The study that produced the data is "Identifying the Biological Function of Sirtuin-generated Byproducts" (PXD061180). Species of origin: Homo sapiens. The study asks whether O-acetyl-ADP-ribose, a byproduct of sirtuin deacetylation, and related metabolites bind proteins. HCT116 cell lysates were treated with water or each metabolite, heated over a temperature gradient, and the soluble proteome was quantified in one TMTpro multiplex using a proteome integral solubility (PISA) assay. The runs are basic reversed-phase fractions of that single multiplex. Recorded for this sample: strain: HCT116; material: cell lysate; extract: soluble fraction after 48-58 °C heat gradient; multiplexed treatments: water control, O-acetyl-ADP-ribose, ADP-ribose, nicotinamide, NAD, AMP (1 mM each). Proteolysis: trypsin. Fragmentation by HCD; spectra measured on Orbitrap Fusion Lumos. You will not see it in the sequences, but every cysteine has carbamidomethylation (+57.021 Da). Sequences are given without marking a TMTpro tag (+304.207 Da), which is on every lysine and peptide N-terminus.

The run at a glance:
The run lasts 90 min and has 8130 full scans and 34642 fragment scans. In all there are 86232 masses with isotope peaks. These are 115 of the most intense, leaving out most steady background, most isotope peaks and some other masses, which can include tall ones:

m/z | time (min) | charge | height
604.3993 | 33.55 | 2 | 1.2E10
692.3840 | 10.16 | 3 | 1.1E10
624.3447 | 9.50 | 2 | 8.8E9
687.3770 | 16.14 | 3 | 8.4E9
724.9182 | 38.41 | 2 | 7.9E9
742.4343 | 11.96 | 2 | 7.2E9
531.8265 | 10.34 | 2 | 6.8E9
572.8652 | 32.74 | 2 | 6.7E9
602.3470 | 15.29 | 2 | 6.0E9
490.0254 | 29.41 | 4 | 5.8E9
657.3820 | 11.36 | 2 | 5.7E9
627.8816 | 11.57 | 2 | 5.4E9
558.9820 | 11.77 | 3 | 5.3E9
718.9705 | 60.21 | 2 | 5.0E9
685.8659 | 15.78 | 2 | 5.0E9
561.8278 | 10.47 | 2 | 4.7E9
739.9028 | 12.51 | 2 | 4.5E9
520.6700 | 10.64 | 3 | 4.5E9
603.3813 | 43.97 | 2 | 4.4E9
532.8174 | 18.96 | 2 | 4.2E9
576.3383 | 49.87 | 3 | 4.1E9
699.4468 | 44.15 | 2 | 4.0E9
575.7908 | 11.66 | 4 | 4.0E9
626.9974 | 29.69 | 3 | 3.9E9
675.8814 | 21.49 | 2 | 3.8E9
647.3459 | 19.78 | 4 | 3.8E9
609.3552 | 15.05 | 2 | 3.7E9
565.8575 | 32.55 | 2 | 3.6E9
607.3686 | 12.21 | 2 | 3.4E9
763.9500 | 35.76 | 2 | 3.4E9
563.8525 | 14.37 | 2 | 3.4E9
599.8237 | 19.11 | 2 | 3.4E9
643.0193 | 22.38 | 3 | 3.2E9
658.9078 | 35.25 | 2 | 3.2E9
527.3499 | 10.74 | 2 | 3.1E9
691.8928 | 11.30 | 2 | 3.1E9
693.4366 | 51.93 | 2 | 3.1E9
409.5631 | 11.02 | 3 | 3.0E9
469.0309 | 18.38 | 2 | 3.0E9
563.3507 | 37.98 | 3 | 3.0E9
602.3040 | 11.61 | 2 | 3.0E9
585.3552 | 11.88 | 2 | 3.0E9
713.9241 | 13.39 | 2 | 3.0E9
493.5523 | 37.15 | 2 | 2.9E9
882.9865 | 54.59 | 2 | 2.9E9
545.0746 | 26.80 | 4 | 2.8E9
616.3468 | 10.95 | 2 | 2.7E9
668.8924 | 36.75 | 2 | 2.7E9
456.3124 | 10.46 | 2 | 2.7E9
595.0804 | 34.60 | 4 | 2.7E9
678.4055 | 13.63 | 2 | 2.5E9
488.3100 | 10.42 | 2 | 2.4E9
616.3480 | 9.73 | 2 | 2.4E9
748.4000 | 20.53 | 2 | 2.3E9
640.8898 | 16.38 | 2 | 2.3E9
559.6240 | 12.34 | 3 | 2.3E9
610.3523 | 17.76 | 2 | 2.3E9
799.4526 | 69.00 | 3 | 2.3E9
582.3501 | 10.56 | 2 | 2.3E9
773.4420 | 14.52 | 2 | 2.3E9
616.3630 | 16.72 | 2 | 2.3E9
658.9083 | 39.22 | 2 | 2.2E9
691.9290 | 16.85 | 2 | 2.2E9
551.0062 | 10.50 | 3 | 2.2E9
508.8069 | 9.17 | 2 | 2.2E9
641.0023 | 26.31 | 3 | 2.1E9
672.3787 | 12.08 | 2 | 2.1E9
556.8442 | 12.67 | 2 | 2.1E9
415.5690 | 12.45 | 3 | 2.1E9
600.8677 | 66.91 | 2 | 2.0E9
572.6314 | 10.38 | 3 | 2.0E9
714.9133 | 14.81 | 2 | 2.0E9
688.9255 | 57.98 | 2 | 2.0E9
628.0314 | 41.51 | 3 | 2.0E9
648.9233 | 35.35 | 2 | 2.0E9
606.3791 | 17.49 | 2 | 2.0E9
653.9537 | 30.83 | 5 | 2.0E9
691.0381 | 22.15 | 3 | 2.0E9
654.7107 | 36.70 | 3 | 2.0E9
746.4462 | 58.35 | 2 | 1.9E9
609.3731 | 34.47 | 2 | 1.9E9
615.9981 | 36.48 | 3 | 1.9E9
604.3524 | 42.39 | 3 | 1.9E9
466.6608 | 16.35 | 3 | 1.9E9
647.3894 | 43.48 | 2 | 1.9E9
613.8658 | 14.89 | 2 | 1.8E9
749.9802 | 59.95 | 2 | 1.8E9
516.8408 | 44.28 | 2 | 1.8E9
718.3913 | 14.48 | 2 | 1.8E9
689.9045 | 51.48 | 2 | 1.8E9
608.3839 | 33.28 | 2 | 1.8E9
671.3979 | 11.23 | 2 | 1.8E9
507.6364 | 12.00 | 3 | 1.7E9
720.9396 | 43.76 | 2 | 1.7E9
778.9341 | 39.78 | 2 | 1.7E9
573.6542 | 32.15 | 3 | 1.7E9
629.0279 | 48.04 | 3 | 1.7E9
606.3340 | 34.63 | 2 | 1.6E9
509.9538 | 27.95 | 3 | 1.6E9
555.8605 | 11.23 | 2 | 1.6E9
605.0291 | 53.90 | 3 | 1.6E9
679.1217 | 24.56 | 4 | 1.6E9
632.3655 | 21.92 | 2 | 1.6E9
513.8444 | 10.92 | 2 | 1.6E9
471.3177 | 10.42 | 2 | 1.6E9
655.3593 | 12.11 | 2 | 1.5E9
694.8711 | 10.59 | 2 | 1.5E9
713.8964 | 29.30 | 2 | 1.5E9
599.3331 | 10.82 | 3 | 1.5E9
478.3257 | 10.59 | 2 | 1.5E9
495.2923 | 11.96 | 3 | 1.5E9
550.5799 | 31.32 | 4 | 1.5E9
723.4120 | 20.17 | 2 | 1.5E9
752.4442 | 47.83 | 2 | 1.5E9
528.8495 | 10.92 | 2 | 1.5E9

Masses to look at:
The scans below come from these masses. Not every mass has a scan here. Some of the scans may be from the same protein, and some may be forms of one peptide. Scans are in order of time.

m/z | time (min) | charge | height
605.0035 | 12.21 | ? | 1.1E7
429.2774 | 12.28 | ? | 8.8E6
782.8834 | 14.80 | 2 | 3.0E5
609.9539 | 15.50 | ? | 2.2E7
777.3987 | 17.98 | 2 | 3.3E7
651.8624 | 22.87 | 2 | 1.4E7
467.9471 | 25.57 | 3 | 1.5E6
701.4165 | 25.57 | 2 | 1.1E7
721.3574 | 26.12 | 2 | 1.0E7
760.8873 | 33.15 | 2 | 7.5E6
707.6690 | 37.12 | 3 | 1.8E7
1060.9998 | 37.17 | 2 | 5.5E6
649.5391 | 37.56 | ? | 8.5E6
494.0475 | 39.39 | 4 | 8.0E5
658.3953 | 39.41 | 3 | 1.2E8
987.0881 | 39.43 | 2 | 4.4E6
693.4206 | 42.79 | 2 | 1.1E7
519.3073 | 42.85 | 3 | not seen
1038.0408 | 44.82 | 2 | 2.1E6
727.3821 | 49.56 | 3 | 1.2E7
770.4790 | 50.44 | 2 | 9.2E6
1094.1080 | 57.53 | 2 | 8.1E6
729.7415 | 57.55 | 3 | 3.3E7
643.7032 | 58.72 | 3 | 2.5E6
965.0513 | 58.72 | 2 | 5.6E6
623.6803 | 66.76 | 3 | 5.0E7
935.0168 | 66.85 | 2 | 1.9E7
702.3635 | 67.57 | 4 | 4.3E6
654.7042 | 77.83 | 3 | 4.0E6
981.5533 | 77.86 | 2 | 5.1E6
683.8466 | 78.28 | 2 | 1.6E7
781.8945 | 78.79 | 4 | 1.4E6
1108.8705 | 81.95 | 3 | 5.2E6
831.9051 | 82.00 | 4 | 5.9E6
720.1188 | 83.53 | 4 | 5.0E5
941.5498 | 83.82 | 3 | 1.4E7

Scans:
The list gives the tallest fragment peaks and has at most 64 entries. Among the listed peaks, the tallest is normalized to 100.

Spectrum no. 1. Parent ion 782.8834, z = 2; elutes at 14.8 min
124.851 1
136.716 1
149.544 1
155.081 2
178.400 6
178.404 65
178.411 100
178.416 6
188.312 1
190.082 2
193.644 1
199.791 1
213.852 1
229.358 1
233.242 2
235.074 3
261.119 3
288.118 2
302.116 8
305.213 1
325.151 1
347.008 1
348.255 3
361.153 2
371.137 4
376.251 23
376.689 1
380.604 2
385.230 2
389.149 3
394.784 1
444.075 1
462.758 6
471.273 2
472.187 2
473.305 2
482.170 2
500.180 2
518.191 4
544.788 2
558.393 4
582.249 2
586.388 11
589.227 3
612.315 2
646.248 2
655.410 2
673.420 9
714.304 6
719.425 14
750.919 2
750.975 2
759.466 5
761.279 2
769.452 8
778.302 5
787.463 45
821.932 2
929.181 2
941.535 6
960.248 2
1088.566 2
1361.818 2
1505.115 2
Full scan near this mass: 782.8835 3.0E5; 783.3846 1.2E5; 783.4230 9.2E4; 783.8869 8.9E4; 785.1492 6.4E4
Ion assignments: b5 (787.463), b1 (376.251), b3 (586.388), b4 (673.420), int. PGM[Oxidation] (302.116), b5-H2O (769.452), y8-CH4SO (714.304), b7 (941.535), a5 (759.466), y8 (778.302), a3 (558.393), int. PGM[Oxidation]SE (518.191), int. PGM[Oxidation]S (389.149), y3 (261.119), a1 (348.255), int. PGM[Oxidation]SEA (589.227), y2 (190.082), int. SEA (288.118), b4-H2O (655.410), b8 (1088.566), y8-NH3 (761.279), b2 (473.305), tag ion (305.213)
Candidates:
#1 APISNPGM[Oxidation]SEAGN [confident, 99%]

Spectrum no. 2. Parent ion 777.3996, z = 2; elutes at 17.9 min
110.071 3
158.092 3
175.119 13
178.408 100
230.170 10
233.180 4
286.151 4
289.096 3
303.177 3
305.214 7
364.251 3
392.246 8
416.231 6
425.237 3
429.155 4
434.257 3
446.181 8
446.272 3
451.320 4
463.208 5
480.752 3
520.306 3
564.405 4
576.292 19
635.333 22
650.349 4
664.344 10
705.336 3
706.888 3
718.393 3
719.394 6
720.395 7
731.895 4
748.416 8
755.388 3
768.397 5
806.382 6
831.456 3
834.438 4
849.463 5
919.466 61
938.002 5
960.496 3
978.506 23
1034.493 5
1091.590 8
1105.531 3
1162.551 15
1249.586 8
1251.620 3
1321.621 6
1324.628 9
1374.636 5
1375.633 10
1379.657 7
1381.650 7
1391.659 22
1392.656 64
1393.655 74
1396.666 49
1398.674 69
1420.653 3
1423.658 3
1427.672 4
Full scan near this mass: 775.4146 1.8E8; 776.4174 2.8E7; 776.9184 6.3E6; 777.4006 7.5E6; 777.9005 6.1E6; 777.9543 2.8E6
Ion assignments: y7 (919.466), b7 (978.506), b4 (635.333), y4 (576.292), y10 (1162.551), y1 (175.119), b8 (1091.590), b5 (748.416), b1 (392.246), y3-NH3 (446.181), tag ion (305.214), y6 (806.382), b6 (849.463), y8 (1034.493), precursor-H2O^2 (768.397), y3 (463.208), y2-NH3 (286.151), y2 (303.177), b6-H2O (831.456), y5 (705.336), b9 (1251.620), b3 (520.306), y9 (1105.531), b7-H2O (960.496), y1-NH3 (158.092), a1 (364.251)
Candidates:
#1 SGADLTEICQR [confident, 99%]

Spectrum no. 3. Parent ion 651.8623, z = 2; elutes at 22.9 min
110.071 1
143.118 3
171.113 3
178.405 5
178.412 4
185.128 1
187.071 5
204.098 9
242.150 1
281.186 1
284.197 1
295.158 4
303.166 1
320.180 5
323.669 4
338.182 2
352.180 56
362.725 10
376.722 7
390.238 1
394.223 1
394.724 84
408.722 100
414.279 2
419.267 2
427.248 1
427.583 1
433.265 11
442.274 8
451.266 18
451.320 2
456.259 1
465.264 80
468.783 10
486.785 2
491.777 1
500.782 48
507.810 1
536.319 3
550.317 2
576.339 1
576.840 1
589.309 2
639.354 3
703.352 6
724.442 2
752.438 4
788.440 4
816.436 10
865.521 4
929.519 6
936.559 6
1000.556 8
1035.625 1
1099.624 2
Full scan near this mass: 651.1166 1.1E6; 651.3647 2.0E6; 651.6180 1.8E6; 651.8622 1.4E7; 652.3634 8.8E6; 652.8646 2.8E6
Ion assignments: b5^2 (408.722), b6^2 (465.264), b7^2 (500.782), b5 (816.436), y2 (204.098), b7 (1000.556), b1 (442.274), b4 (703.352), b6 (929.519), b7-CH4SO (936.559), y2-NH3 (187.071), b6-CH4SO (865.521), b5-CH4SO (752.438), a5 (788.440), int. GI (171.113), b4-CH4SO (639.354), int. GI-CO (143.118), a1 (414.279), b2 (589.309), b8 (1099.624), b8^2 (550.317), int. GIL (284.197), b8-CH4SO (1035.625), b7-H2O^2 (491.777), b6-H2O^2 (456.259), int. AVA (242.150), y3 (303.166), H immonium (110.071), int. LA (185.128)
Candidates:
#1 HM[Oxidation]GGILAVAN [confident, 99%]

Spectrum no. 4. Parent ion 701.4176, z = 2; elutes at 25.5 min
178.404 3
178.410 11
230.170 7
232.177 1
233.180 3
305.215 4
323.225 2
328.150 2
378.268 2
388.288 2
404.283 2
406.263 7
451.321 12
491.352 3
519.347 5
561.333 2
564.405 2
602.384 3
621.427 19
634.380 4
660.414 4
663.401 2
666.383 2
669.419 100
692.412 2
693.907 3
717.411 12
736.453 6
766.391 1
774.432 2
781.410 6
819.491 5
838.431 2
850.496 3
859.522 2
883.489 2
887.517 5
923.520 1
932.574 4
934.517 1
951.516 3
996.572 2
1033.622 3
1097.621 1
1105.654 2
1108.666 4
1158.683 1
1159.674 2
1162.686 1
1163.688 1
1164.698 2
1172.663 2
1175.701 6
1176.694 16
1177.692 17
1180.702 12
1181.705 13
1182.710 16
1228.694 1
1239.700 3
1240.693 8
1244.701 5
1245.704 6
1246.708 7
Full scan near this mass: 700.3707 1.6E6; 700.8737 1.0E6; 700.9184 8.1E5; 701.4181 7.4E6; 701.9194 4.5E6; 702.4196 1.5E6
Ion assignments: precursor-CH4SO^2 (669.419), y3 (621.427), b4-CH4SO (717.411), y1 (451.321), b1 (406.263), b4 (781.410), y4 (736.453), b2 (519.347), b6-CH4SO (887.517), y5-CH4SO (819.491), y6-CH4SO (932.574), tag ion (305.215), a2 (491.352), b3-CH4SO (602.384), b6 (951.516), b5-CH4SO (774.432), y2 (564.405), y5 (883.489), y6 (996.572), a1 (378.268), b3 (666.383), precursor-H2O^2 (692.412), b5 (838.431), a6 (923.520)
Candidates:
#1 TLM[Oxidation]DGLK [confident, 99%]

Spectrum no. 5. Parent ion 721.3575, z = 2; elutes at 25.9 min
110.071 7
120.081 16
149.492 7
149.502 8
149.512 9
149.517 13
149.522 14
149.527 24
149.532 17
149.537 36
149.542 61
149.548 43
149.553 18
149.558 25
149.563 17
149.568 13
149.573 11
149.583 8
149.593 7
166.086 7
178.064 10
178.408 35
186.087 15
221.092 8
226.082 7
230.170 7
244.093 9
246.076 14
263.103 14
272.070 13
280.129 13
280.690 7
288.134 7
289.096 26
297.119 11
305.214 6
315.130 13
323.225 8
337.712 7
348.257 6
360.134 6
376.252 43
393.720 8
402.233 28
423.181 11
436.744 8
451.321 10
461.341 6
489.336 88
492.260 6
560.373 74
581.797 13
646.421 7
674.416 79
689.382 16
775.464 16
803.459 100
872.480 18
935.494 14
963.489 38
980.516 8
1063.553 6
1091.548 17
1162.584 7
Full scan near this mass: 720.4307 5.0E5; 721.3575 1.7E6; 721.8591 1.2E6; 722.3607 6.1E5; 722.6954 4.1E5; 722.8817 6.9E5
Ion assignments: b5 (803.459), b2 (489.336), b4 (674.416), b3 (560.373), b1 (376.252), b6 (963.489), int. CQ (289.096), b7 (1091.548), F immonium (120.081), a5 (775.464), int. AN (186.087), y2-NH3 (263.103), a6 (935.494), int. ANE (315.130), y2 (280.129), int. ANE-H2O (297.119), int. NE (244.093), b8 (1162.584), a4 (646.421), int. NE-H2O (226.082), y1 (166.086), int. CQA (360.134), a7 (1063.553), tag ion (305.214), a2 (461.341), a1 (348.257)
Candidates:
#1 AIANECQANF [confident, 99%]

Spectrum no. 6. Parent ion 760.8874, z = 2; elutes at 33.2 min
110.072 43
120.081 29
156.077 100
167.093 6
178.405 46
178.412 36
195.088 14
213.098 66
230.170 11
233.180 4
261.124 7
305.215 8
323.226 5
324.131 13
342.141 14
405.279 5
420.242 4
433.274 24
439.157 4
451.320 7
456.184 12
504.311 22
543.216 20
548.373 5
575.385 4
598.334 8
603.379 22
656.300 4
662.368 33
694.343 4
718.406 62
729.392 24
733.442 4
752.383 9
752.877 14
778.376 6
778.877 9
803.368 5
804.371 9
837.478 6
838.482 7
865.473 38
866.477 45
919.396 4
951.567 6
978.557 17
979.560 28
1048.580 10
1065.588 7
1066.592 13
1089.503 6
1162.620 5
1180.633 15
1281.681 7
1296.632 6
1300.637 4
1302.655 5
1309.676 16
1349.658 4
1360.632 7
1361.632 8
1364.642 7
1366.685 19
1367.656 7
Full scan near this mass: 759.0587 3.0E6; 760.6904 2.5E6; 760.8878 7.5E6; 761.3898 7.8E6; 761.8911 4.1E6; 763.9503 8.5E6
Ion assignments: y1 (156.077), y2 (213.098), b4 (718.406), H immonium (110.072), b5 (865.473), F immonium (120.081), b1 (433.274), b2 (504.311), b3 (603.379), y5 (543.216), b6 (978.557), y2-H2O (195.088), y3 (342.141), y3-H2O (324.131), y4 (456.184), tag ion (305.215), b7 (1065.588), a5 (837.478), y7 (803.368), a1 (405.279), y6 (656.300), y4-NH3 (439.157), a3 (575.385)
Candidates:
#1 QAVDFLSNEGH [confident, 99%]

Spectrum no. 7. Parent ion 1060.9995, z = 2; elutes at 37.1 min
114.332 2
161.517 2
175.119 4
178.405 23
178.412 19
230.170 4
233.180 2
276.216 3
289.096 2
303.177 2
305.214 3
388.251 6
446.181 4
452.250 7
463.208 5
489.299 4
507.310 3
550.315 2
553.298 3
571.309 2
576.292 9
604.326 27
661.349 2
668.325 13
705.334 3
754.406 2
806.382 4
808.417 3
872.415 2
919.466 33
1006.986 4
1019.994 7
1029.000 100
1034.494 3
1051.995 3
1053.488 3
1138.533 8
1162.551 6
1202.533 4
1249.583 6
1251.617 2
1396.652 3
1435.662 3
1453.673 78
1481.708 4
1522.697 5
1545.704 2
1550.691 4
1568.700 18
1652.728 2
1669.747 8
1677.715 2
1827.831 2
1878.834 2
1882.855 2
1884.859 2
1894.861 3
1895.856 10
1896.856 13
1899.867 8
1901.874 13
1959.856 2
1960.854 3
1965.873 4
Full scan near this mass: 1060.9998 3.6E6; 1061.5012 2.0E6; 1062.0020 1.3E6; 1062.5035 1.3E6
Relative to scan 2, this peptide measures about 567.20 Da heavier. Recurring here: that scan's y2, y3, y4, y5, y6, y7, y8 and y10. Shifted by that mass: scan 2's b4 to 1202.533 (b9 here), b7 to 1545.704 (b12 here).
Ion assignments: precursor-CH4SO^2 (1029.000), y13 (1453.673), y7 (919.466), b3-CH4SO (604.326), y14 (1568.700), b3 (668.325), y4 (576.292), y15 (1669.747), b9-CH4SO (1138.533), b1 (452.250), y10 (1162.551), y11 (1249.583), y3 (463.208), y1 (175.119), y3-NH3 (446.181), y14-H2O (1550.691), b9 (1202.533), b12-CH4SO (1481.708), y6 (806.382), b2-CH4SO (489.299), y8 (1034.494), y12 (1396.652), y13-H2O (1435.662), tag ion (305.214), y5 (705.334), b5-CH4SO (808.417), b2 (553.298), precursor-H2O^2 (1051.995), y2 (303.177), b4-CH4SO (661.349), y15-NH3 (1652.728), b10-CH4SO (1251.617), b12 (1545.704), int. CQ (289.096), b5 (872.415)
Candidates:
#1 M[Oxidation]TN[Deamidated]GFSGADLTEICQR [confident, 99%]

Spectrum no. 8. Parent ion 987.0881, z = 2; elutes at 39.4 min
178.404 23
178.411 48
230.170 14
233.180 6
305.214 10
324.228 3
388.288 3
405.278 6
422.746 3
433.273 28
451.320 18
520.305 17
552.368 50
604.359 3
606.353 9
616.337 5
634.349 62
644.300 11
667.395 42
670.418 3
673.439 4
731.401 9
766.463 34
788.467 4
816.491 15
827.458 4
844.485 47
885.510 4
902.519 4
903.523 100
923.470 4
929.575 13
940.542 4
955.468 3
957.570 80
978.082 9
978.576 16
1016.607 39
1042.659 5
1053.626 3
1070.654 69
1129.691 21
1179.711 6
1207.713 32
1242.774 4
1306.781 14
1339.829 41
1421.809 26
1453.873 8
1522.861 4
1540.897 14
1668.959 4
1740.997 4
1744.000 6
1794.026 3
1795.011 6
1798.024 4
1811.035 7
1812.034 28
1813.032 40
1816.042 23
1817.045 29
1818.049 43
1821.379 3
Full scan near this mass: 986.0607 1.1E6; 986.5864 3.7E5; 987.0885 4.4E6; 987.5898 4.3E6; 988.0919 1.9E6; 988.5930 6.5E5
Ion assignments: y5 (903.523), b6 (957.570), b7 (1070.654), b3 (634.349), y2 (552.368), b5 (844.485), y3 (667.395), y9 (1339.829), y6 (1016.607), y4 (766.463), b8 (1207.713), b1 (433.273), b10 (1421.809), y7 (1129.691), y1 (451.320), b2 (520.305), precursor-NH3^2 (978.576), a5 (816.491), y11 (1540.897), b9 (1306.781), a6 (929.575), tag ion (305.214), b4 (731.401), precursor-H2O^2 (978.082), a3 (606.353), y10 (1453.873), a1 (405.278), a8 (1179.711), a7 (1042.659), b3-H2O (616.337), y5-H2O (885.510), y8 (1242.774), b6-NH3 (940.542), b5-NH3 (827.458), int. PLLIHV (673.439), b11 (1522.861), int. PLL (324.228), b8^2 (604.359), y9^2 (670.418), b7-NH3 (1053.626)
Candidates:
#1 QSNPLLIHVDTK [confident, 99%]

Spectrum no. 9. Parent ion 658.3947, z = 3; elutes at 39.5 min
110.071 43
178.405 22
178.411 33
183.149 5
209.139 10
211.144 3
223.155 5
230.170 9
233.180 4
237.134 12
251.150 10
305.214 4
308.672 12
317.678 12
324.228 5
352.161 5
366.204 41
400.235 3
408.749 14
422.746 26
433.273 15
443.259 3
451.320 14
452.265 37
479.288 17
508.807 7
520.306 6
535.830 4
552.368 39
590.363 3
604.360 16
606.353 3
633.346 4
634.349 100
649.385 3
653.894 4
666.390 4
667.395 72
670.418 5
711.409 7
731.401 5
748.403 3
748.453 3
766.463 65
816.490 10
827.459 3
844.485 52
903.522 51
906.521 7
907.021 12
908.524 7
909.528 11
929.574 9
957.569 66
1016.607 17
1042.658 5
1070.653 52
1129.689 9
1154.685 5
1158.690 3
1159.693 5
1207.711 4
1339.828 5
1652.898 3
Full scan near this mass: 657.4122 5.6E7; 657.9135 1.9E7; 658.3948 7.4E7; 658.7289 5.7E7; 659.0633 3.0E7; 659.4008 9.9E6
The same neutral mass as scan 8, in a different charge state and at about the same time. The peaks in common include scan 8's y2, y3, y4, y5, y6, y7, y9 and y9^2.
Ion assignments: b3 (634.349), y3 (667.395), b6 (957.569), y4 (766.463), b5 (844.485), b7 (1070.653), y5 (903.522), H immonium (110.071), y2 (552.368), y5^2 (452.265), y6 (1016.607), b8^2 (604.360), b1 (433.273), y1 (451.320), int. HV (237.134), int. HV-CO (209.139), int. IH (251.150), a5 (816.490), a6 (929.574), y7 (1129.689), b10^2 (711.409), y6^2 (508.807), b2 (520.306), y9 (1339.828), y9^2 (670.418), int. HVD (352.161), int. PL-CO (183.149), b4 (731.401), int. IH-CO (223.155), a7 (1042.658), int. PLL (324.228), b9^2 (653.894), tag ion (305.214), b8 (1207.711), y4-H2O (748.453), int. PL (211.144), y5-H2O^2 (443.259), a3 (606.353), b5-NH3 (827.459), y3-H2O (649.385)
Candidates:
#1 QSNPLLIHVDTK [confident, 99%]

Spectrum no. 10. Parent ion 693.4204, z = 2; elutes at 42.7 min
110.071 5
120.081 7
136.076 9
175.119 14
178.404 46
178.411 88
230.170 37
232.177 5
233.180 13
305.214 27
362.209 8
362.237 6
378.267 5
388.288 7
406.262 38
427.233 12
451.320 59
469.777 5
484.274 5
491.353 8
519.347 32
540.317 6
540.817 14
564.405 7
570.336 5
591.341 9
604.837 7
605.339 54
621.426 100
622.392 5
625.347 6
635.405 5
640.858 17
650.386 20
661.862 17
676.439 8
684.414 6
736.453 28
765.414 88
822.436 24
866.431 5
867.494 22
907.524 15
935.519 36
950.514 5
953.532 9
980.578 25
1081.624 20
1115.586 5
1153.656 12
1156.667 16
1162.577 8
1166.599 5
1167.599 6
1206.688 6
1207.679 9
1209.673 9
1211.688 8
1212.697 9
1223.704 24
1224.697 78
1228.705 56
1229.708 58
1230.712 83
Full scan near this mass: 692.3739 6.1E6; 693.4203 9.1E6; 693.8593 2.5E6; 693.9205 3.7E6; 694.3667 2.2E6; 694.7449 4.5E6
Against scan 4, the neutral mass is about 15.99 Da lighter. Shared peaks include scan 4's b1, b2, y1, y2, y3 and y4. Shifted by that mass: that scan's b3 to 650.386, b4 to 765.414, b5 to 822.436, b6 to 935.519, y5 to 867.494.
Ion assignments: y3 (621.426), b4 (765.414), y1 (451.320), b1 (406.262), b6 (935.519), b2 (519.347), y4 (736.453), tag ion (305.214), y6 (980.578), b5 (822.436), y5 (867.494), b3 (650.386), a6 (907.524), a2 (491.353), y2 (564.405), precursor-H2O^2 (684.414), a1 (378.267), a3 (622.392)
Candidates:
#1 TLMDGLK [confident, 99%]

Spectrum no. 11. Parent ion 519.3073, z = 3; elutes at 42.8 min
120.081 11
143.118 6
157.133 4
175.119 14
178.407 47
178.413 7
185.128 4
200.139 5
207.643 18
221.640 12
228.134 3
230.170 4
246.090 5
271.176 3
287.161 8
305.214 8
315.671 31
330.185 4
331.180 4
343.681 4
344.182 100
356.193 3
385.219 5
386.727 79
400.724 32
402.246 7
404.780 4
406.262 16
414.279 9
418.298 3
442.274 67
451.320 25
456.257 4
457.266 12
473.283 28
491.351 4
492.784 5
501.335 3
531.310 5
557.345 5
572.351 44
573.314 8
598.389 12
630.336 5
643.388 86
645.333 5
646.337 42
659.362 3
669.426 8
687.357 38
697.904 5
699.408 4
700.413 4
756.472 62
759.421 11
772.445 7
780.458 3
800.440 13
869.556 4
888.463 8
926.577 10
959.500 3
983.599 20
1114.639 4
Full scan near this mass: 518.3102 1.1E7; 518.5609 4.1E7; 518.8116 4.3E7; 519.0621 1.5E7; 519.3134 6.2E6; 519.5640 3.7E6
Ion assignments: b4^2 (344.182), y6 (643.388), b1 (442.274), y7 (756.472), y5 (572.351), b4 (687.357), b5^2 (400.724), b3^2 (315.671), y4 (473.283), y10 (983.599), y1 (175.119), b5 (800.440), b6^2 (457.266), b1^2 (221.640), y9 (926.577), a1 (414.279), b2^2 (287.161), b2 (573.314), tag ion (305.214), y3 (402.246), a5 (772.445), int. NI-CO (200.139), int. MGG (246.090), b7^2 (492.784), b3 (630.336), y3-NH3 (385.219), y8 (869.556), int. LA-CO (157.133), y4-NH3 (456.257), int. LA (185.128), y11 (1114.639), y2-NH3 (271.176), a4 (659.362), int. AVAN (356.193), int. NI (228.134)
Candidates:
#1 HMGGILAVANIR [confident, 99%]

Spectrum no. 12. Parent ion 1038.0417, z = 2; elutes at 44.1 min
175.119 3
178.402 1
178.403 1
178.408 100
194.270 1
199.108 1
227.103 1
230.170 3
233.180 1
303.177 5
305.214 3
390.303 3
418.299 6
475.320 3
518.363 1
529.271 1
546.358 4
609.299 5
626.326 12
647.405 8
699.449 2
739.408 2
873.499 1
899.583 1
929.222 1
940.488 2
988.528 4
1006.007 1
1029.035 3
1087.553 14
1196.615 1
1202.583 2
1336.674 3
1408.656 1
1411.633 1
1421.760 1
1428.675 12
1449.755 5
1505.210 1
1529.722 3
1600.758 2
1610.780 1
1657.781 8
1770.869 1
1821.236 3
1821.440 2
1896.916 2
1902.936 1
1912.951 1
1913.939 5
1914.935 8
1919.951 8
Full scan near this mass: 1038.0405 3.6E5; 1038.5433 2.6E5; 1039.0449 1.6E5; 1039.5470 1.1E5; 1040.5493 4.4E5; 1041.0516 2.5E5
Ion assignments: y9 (1087.553), y5 (626.326), y12 (1428.675), y15 (1657.781), b4 (647.405), b1 (418.299), y2 (303.177), b11 (1449.755), y5-NH3 (609.299), b3 (546.358), b7 (988.528), tag ion (305.214), b10 (1336.674), y1 (175.119), b2 (475.320), y13 (1529.722), a1 (390.303), precursor-H2O^2 (1029.035), y10 (1202.583), y14 (1600.758), y6 (739.408), y8 (940.488), int. PE (227.103), y4 (529.271), a3 (518.363), int. TP (199.108), b6 (873.499), a11 (1421.760)
Candidates:
#1 LGATPEDFSNLPPEQR [confident, 99%]

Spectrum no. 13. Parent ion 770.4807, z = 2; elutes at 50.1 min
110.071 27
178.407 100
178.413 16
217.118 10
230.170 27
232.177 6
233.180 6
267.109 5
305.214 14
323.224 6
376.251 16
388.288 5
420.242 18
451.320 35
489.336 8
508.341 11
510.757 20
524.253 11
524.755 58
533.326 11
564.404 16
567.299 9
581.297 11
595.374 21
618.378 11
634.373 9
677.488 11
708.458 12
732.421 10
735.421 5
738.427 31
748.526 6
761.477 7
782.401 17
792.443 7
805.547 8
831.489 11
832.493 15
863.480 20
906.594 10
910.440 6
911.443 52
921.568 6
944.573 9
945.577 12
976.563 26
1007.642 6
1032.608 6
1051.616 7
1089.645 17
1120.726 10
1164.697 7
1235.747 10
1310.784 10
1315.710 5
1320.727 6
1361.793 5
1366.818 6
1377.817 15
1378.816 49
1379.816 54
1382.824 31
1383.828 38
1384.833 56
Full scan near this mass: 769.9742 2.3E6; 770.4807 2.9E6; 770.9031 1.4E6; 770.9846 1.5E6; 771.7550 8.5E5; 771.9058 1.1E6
Ion assignments: y1 (451.320), b7 (976.563), b6 (863.480), b1 (420.242), b8 (1089.645), y2 (564.404), tag ion (305.214), y3 (677.488), b2 (533.326), y6 (906.594), y8 (1120.726), b3 (634.373), y5 (805.547), precursor-H2O^2 (761.477), b5 (792.443), y7 (1007.642), y4 (748.526), b4 (735.421)
Candidates:
#1 DLTTGALLK [confident, 99%]

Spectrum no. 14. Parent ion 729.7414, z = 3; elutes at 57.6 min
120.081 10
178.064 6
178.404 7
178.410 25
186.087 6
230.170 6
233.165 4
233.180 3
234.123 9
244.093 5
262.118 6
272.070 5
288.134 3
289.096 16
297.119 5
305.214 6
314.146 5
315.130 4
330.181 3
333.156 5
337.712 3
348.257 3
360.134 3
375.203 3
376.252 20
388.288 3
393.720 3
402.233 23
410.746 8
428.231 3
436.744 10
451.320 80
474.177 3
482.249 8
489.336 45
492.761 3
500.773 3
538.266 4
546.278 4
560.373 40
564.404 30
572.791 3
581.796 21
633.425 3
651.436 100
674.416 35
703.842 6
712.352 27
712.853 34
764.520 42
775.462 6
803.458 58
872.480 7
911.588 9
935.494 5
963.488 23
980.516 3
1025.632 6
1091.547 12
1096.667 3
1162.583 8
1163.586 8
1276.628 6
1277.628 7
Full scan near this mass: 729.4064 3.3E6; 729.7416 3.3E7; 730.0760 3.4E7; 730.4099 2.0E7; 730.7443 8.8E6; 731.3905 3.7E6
Compared with scan 5, this peptide measures about 745.50 Da heavier. Recurring here: scan 5's b1, b2, b3, b4, b5, b6, b7 and b8. Shifted by that mass: that scan's y1 to 911.588 (y5 here), y2 to 1025.632 (y6 here).
Ion assignments: y3 (651.436), y1 (451.320), b5 (803.458), b2 (489.336), y4 (764.520), b3 (560.373), b4 (674.416), y2 (564.404), b6 (963.488), b1 (376.252), int. CQ (289.096), b7 (1091.547), F immonium (120.081), y5 (911.588), int. NF-CO (234.123), b8+i (1163.586), b8 (1162.583), b9+i (1277.628), y6 (1025.632), b9 (1276.628), int. NF (262.118), a5 (775.462), tag ion (305.214), int. AN (186.087), int. ANF (333.156), a6 (935.494), int. QAN (314.146), int. ANE-H2O (297.119), int. NE (244.093), int. ANE (315.130), a1 (348.257), int. CQA (360.134), y3-H2O (633.425), int. CQAN (474.177), int. NFI (375.203), y7 (1096.667)
Candidates:
#1 AIANECQANFISIK [confident, 99%]

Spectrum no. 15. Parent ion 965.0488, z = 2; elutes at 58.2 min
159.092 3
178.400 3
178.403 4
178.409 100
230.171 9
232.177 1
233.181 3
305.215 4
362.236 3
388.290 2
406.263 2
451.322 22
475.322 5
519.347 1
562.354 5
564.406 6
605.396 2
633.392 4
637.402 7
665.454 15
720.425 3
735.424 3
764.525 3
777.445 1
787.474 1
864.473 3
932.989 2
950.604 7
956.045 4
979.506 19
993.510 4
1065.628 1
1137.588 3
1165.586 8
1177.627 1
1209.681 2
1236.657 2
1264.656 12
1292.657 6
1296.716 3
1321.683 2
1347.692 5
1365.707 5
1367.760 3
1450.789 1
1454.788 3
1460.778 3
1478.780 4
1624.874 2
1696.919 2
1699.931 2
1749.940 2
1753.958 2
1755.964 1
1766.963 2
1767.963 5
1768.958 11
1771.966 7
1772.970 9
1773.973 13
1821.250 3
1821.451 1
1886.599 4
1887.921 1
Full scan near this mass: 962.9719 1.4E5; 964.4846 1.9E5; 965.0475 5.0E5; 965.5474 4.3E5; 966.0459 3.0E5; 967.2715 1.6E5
Ion assignments: y1 (451.322), b8 (979.506), y3 (665.454), b10 (1264.656), b9 (1165.586), y5 (950.604), y2 (564.406), b11 (1365.707), b11-H2O (1347.692), b2 (475.322), b3 (562.354), precursor-H2O^2 (956.045), b4 (633.392), tag ion (305.215), b12 (1478.780), b12-H2O (1460.778), y4 (764.525), y11 (1454.788), b5 (720.425), a9 (1137.588), y9 (1296.716), y10 (1367.760), b7 (864.473), W immonium (159.092), b1 (362.236), a10 (1236.657), a4 (605.396), y8 (1209.681), a12 (1450.789), y6 (1065.628), b6 (777.445)
Candidates:
#1 GLSASGSDWVTIK [confident, 99%]

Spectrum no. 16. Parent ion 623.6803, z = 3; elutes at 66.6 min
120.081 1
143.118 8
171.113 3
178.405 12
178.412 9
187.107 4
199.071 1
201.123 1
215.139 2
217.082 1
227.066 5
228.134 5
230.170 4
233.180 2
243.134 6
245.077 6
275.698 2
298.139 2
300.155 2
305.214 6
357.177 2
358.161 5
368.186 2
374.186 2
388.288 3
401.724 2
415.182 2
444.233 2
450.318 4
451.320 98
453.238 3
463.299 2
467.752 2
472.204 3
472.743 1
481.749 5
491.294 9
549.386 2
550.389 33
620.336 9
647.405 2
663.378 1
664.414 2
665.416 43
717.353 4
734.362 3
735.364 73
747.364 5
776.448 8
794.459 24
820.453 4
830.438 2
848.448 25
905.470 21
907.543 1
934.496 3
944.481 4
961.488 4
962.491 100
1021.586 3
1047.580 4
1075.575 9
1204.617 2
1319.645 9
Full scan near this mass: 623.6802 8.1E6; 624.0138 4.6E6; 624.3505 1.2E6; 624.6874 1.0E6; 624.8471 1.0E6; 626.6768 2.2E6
Ion assignments: b6 (962.491), y1 (451.320), b3 (735.364), y3 (665.416), y2 (550.389), b4 (848.448), y4 (794.459), b5 (905.470), b1 (491.294), b9 (1319.645), b2 (620.336), b7 (1075.575), y4-H2O (776.448), int. IG-CO (143.118), tag ion (305.214), int. LE (243.134), int. ED (245.077), int. EDI (358.161), int. ED-H2O (227.066), int. IGG (228.134), a4 (820.453), b3-H2O (717.353), b6-H2O (944.481), a7 (1047.580), int. IG (171.113), y7 (1021.586), a6 (934.496), int. LE-CO (215.139), int. EDIG (415.182), b4-H2O (830.438), y3-H2O (647.405), int. GGLE (357.177), a1 (463.299), int. GLE (300.155), y2^2 (275.698), b8 (1204.617), y5 (907.543), int. ED-CO (217.082)
Candidates:
#1 WEDIGGLEDVK [confident, 99%]

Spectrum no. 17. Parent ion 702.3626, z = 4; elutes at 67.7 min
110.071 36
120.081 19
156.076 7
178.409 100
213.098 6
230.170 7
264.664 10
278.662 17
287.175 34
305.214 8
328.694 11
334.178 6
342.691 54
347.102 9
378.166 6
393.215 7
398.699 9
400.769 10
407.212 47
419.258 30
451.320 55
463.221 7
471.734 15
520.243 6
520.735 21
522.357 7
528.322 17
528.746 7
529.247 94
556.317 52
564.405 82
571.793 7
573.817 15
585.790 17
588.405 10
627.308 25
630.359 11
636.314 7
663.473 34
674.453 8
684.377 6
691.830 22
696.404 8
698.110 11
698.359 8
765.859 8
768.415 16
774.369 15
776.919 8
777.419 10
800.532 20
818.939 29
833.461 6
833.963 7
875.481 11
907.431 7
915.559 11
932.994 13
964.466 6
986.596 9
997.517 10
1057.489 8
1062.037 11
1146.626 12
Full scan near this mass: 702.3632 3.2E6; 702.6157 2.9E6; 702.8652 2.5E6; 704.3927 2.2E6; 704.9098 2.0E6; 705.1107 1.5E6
Ion assignments: b6^2 (529.247), y2 (564.405), y1 (451.320), b3^2 (342.691), b2 (556.317), b4^2 (407.212), H immonium (110.071), y3 (663.473), b1 (419.258), y11^2 (818.939), b8-H2O^2 (627.308), b9-H2O^2 (691.830), b6-NH3^2 (520.735), y4 (800.532), F immonium (120.081), b2^2 (278.662), a2 (528.322), b7^2 (585.790), y10^2 (768.415), b10^2 (774.369), y7^2 (573.817), b5^2 (471.734), y13^2 (932.994), y7 (1146.626), y12^2 (875.481), y8^2 (630.359), y15^2 (1062.037), precursor-NH3^4 (698.110), y5 (915.559), y14^2 (997.517), y4^2 (400.769), int. CAN[Deamidated] (347.102), y6 (986.596), b4-NH3^2 (398.699), precursor-NH3^4+i (698.359), b6 (1057.489), b10-NH3^2 (765.859), tag ion (305.214), b8^2 (636.314), b5-NH3^2 (463.221), b3-NH3^2 (334.178), b3 (684.377), b6-H2O^2 (520.243), int. TEF (378.166)
Candidates:
#1 NHQEEDLTEFLCAN[Deamidated]HVLK [confident, 99%]

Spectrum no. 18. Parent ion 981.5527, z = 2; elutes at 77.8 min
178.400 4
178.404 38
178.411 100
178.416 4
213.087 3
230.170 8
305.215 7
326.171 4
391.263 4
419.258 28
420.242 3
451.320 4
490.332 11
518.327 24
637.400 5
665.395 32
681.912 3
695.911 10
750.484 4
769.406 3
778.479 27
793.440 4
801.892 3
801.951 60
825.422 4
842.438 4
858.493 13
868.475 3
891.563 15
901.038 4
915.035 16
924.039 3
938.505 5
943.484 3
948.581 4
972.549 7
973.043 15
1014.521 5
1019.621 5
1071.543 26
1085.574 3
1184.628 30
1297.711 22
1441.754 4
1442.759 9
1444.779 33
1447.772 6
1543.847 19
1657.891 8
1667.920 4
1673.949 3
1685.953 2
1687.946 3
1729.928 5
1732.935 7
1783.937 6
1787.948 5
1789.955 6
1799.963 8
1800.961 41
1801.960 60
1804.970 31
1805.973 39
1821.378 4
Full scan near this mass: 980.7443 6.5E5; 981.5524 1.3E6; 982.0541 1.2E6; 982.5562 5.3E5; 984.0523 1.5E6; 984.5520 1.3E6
Ion assignments: b12^2 (801.951), y13 (1444.779), b3 (665.395), y11 (1184.628), b1 (419.258), b4 (778.479), y10 (1071.543), b2 (518.327), y12 (1297.711), y14 (1543.847), b14^2 (915.035), b5 (891.563), precursor-NH3^2 (973.043), b13^2 (858.493), a2 (490.332), b10^2 (695.911), tag ion (305.215), precursor-H2O^2 (972.549), y9 (1014.521), a3 (637.400), b7 (1019.621), b12-NH3^2 (793.440), int. PDI (326.171), a4 (750.484), a1 (391.263), b6 (948.581), y7 (842.438), y8 (943.484), int. PD (213.087)
Candidates:
#1 NVFIIGATNRPDIID [confident, 99%]

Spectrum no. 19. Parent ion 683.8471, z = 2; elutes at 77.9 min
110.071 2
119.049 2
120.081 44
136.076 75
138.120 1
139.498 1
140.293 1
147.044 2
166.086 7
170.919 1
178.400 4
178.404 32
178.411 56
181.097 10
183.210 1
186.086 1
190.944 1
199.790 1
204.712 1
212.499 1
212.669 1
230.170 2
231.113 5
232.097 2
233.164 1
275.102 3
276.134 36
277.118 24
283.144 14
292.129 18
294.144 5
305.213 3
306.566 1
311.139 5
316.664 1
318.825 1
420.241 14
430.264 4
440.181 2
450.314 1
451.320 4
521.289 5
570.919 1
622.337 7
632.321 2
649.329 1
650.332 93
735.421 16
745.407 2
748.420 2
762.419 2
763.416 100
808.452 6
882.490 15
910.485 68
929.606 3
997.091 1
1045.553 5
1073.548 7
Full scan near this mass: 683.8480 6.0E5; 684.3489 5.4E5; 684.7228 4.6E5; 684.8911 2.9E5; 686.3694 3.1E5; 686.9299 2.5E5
Ion assignments: b4 (763.416), b3 (650.332), Y immonium (136.076), b5 (910.485), F immonium (120.081), y2-H2O (276.134), y2-NH3 (277.118), int. YQ (292.129), a4 (735.421), a5 (882.490), int. FY-CO (283.144), b1 (420.241), b6 (1073.548), a3 (622.337), y1 (166.086), int. FY (311.139), b2 (521.289), y2 (294.144), a6 (1045.553), tag ion (305.213), y3-NH3 (440.181), b3-H2O (632.321), b4-H2O (745.407)
Candidates:
#1 DTEIFYQF [confident, 99%]

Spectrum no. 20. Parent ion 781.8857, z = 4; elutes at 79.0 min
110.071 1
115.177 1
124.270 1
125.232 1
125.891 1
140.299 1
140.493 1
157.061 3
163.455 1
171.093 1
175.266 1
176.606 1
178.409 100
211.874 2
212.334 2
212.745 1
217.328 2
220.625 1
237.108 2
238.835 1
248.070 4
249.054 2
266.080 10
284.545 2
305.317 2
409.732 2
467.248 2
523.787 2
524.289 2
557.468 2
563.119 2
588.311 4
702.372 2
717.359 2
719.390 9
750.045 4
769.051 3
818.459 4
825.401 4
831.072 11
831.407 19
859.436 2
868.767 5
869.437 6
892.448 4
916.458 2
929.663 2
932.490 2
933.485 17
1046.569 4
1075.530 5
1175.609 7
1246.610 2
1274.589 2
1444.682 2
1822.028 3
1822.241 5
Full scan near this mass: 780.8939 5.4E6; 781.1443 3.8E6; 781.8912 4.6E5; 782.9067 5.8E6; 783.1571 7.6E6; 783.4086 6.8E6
Ion assignments: b21^3+i (831.407), b6 (933.485), b21^3 (831.072), y2 (266.080), b4 (719.390), b8 (1175.609), b22^3 (868.767), b7 (1046.569), b23^3 (892.448), b18^3 (750.045), y2-H2O (248.070), b5 (818.459), b19^3 (769.051), H immonium (110.071)
Candidates:
#1 LADDVDLEQVANETHGHVGADLAALCS [probable, 90%]

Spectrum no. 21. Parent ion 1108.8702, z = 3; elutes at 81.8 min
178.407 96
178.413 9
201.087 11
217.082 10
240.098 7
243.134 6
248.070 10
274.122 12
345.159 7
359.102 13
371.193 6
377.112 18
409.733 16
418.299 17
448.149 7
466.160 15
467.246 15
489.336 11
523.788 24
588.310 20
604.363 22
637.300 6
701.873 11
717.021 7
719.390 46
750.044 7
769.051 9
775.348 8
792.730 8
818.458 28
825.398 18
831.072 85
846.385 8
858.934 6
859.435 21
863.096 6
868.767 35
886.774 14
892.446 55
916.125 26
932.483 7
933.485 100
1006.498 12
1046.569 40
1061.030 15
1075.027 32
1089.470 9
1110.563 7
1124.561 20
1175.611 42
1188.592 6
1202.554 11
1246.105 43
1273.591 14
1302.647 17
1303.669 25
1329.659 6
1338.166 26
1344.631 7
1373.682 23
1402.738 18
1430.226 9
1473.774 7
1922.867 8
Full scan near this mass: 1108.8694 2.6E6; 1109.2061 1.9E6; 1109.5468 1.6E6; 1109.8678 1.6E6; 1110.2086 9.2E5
Compared with scan 20, this peptide measures about 200.08 Da heavier. The peaks in common include scan 20's b4, b5, b6, b7 and b8. Shifted by that mass: that scan's y2 to 466.160 (y4 here).
Ion assignments: b6 (933.485), b4 (719.390), b21^2 (1246.105), b8 (1175.611), b7 (1046.569), b17^2 (1075.027), b5 (818.458), b23^2 (1338.166), b9 (1303.669), b24^2 (1373.682), b3 (604.363), b18^2 (1124.561), int. CSE (377.112), b10 (1402.738), b22^2 (1302.647), b1 (418.299), y4 (466.160), int. CSE-H2O (359.102), int. LC (274.122), b16^2 (1006.498), y2-H2O (201.087), b2 (489.336), int. SE (217.082), int. CS (248.070), b25^2 (1430.226), y19 (1922.867), y4-H2O (448.149), b11 (1473.774), int. ALC (345.159), b23-NH3^2 (1329.659), b20^2 (1188.592), int. LE (243.134), int. LEQ (371.193)
Candidates:
#1 LADDVDLEQVANETHGHVGADLAALCSEA [confident, 99%]

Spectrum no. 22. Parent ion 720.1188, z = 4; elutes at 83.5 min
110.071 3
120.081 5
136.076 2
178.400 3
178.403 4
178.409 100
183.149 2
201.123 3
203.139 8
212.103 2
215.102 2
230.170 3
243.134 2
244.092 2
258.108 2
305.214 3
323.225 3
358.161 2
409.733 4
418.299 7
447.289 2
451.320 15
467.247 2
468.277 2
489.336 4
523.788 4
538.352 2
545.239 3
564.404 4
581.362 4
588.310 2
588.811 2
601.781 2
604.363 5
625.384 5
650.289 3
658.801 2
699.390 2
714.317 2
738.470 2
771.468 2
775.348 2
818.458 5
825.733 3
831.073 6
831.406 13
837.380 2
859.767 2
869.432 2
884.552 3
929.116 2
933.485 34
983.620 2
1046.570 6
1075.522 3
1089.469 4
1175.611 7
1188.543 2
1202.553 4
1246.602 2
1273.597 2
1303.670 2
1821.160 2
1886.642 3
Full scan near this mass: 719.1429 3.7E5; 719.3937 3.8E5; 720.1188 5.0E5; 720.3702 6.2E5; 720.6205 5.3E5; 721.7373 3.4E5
Relative to scan 20, this peptide measures about 247.07 Da lighter. Shared peaks include that scan's b5, b6, b7, b8 and b21^3.
Ion assignments: b6 (933.485), b21^3+i (831.406), y2 (203.139), b1 (418.299), b8 (1175.611), b21^3 (831.073), b7 (1046.570), b5 (818.458), b3 (604.363), b2 (489.336), H immonium (110.071), tag ion (305.214), b9 (1303.670), int. GAD (244.092), int. DLE (358.161)
Candidates:
#1 LADDVDLEQVANETHGHVGADLAAL [probable, 90%]

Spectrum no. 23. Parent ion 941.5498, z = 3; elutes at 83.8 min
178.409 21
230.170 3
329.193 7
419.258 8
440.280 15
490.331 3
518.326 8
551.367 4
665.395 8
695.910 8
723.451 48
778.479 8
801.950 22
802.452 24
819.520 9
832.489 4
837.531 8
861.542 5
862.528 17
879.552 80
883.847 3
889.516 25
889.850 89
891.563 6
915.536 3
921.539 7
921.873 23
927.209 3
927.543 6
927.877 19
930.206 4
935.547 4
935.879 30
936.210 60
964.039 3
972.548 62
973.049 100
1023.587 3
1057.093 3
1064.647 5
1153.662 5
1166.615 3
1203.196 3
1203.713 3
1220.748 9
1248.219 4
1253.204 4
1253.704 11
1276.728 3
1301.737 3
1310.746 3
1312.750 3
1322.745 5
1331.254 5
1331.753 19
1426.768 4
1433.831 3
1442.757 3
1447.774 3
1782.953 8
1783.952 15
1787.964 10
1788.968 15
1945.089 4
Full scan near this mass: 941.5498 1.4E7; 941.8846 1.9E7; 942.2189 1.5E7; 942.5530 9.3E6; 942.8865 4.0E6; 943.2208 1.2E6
Relative to scan 18, this peptide measures about 860.54 Da heavier. The peaks in common include that scan's b1, b2, b3, b4, b5, b10^2 and b12^2.
Ion assignments: b15^2+i (973.049), y8 (879.552), b15^2 (972.548), precursor-NH3^3+i (936.210), precursor-NH3^3 (935.879), b12^2+i (802.452), b12^2 (801.950), y8-NH3 (862.528), y8^2 (440.280), y11 (1220.748), b1 (419.258), b4 (778.479), b10^2 (695.910), b3 (665.395), b2 (518.326), y3 (329.193), b5 (891.563), precursor-H2O^3 (935.547), int. PAILR (551.367), b15-NH3^2 (964.039), y11-NH3 (1203.713), a2 (490.331)
Candidates:
#1 NVFIIGATNRPDIIDPAILRPGR [probable, 90%]

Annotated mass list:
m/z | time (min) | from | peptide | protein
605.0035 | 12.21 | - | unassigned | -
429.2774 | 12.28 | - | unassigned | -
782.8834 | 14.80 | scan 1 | APISNPGM[Oxidation]SEAGN | RPA2
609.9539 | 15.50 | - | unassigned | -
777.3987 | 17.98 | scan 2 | SGADLTEICQR | VCP
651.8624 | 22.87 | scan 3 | HM[Oxidation]GGILAVAN | PREP
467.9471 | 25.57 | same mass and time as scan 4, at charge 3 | TLM[Oxidation]DGLK | VCP
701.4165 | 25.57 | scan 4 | TLM[Oxidation]DGLK | VCP
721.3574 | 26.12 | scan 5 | AIANECQANF | VCP
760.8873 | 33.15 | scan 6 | QAVDFLSNEGH | RPA2
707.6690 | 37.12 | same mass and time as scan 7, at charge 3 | M[Oxidation]TN[Deamidated]GFSGADLTEICQR | VCP
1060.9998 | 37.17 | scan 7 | M[Oxidation]TN[Deamidated]GFSGADLTEICQR | VCP
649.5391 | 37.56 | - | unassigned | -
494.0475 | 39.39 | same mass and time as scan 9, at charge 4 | QSNPLLIHVDTK | PREP
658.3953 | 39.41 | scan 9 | QSNPLLIHVDTK | PREP
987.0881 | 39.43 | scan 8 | QSNPLLIHVDTK | PREP
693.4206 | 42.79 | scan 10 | TLMDGLK | VCP
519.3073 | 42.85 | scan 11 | HMGGILAVANIR | PREP
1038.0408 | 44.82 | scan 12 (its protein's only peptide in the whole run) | LGATPEDFSNLPPEQR | FNBP1 (rests on one peptide)
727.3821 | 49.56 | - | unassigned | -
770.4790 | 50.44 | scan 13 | DLTTGALLK | PREP
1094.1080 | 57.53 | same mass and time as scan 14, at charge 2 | AIANECQANFISIK | VCP
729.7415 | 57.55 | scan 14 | AIANECQANFISIK | VCP
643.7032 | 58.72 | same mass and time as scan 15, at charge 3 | GLSASGSDWVTIK | PREP
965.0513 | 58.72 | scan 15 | GLSASGSDWVTIK | PREP
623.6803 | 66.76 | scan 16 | WEDIGGLEDVK | VCP
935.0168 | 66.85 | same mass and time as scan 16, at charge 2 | WEDIGGLEDVK | VCP
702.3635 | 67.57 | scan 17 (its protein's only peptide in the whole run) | NHQEEDLTEFLCAN[Deamidated]HVLK | CNPY3 (rests on one peptide)
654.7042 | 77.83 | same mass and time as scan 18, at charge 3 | NVFIIGATNRPDIID | VCP
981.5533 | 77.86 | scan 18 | NVFIIGATNRPDIID | VCP
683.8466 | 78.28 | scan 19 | DTEIFYQF | PREP
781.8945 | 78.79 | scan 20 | LADDVDLEQVANETHGHVGADLAALCS | VCP
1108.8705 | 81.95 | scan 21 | LADDVDLEQVANETHGHVGADLAALCSEA | VCP
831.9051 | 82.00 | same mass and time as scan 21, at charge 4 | LADDVDLEQVANETHGHVGADLAALCSEA | VCP
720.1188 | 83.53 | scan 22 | LADDVDLEQVANETHGHVGADLAAL | VCP
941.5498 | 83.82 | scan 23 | NVFIIGATNRPDIIDPAILRPGR | VCP

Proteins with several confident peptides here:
- Scans 1 and 6: 2 peptides of Replication protein A 32 kDa subunit (RPA2, P15927). These scans cover residues 181-193 and 244-254 of its 270 residues.
- Scans 2, 4, 5, 7, 10, 14, 16, 18, 20, 21, 22 and 23: 11 peptides of Transitional endoplasmic reticulum ATPase (VCP, P55072). These scans cover residues 330-336, 390-418, 476-486, 530-543, 616-638 and 678-693 of its 806 residues.
- Scans 3, 8, 9, 11, 13, 15 and 19: 6 peptides of Prolyl endopeptidase (PREP, P48147). These scans cover residues 142-154, 365-373, 391-398, 494-505 and 666-677 of its 710 residues.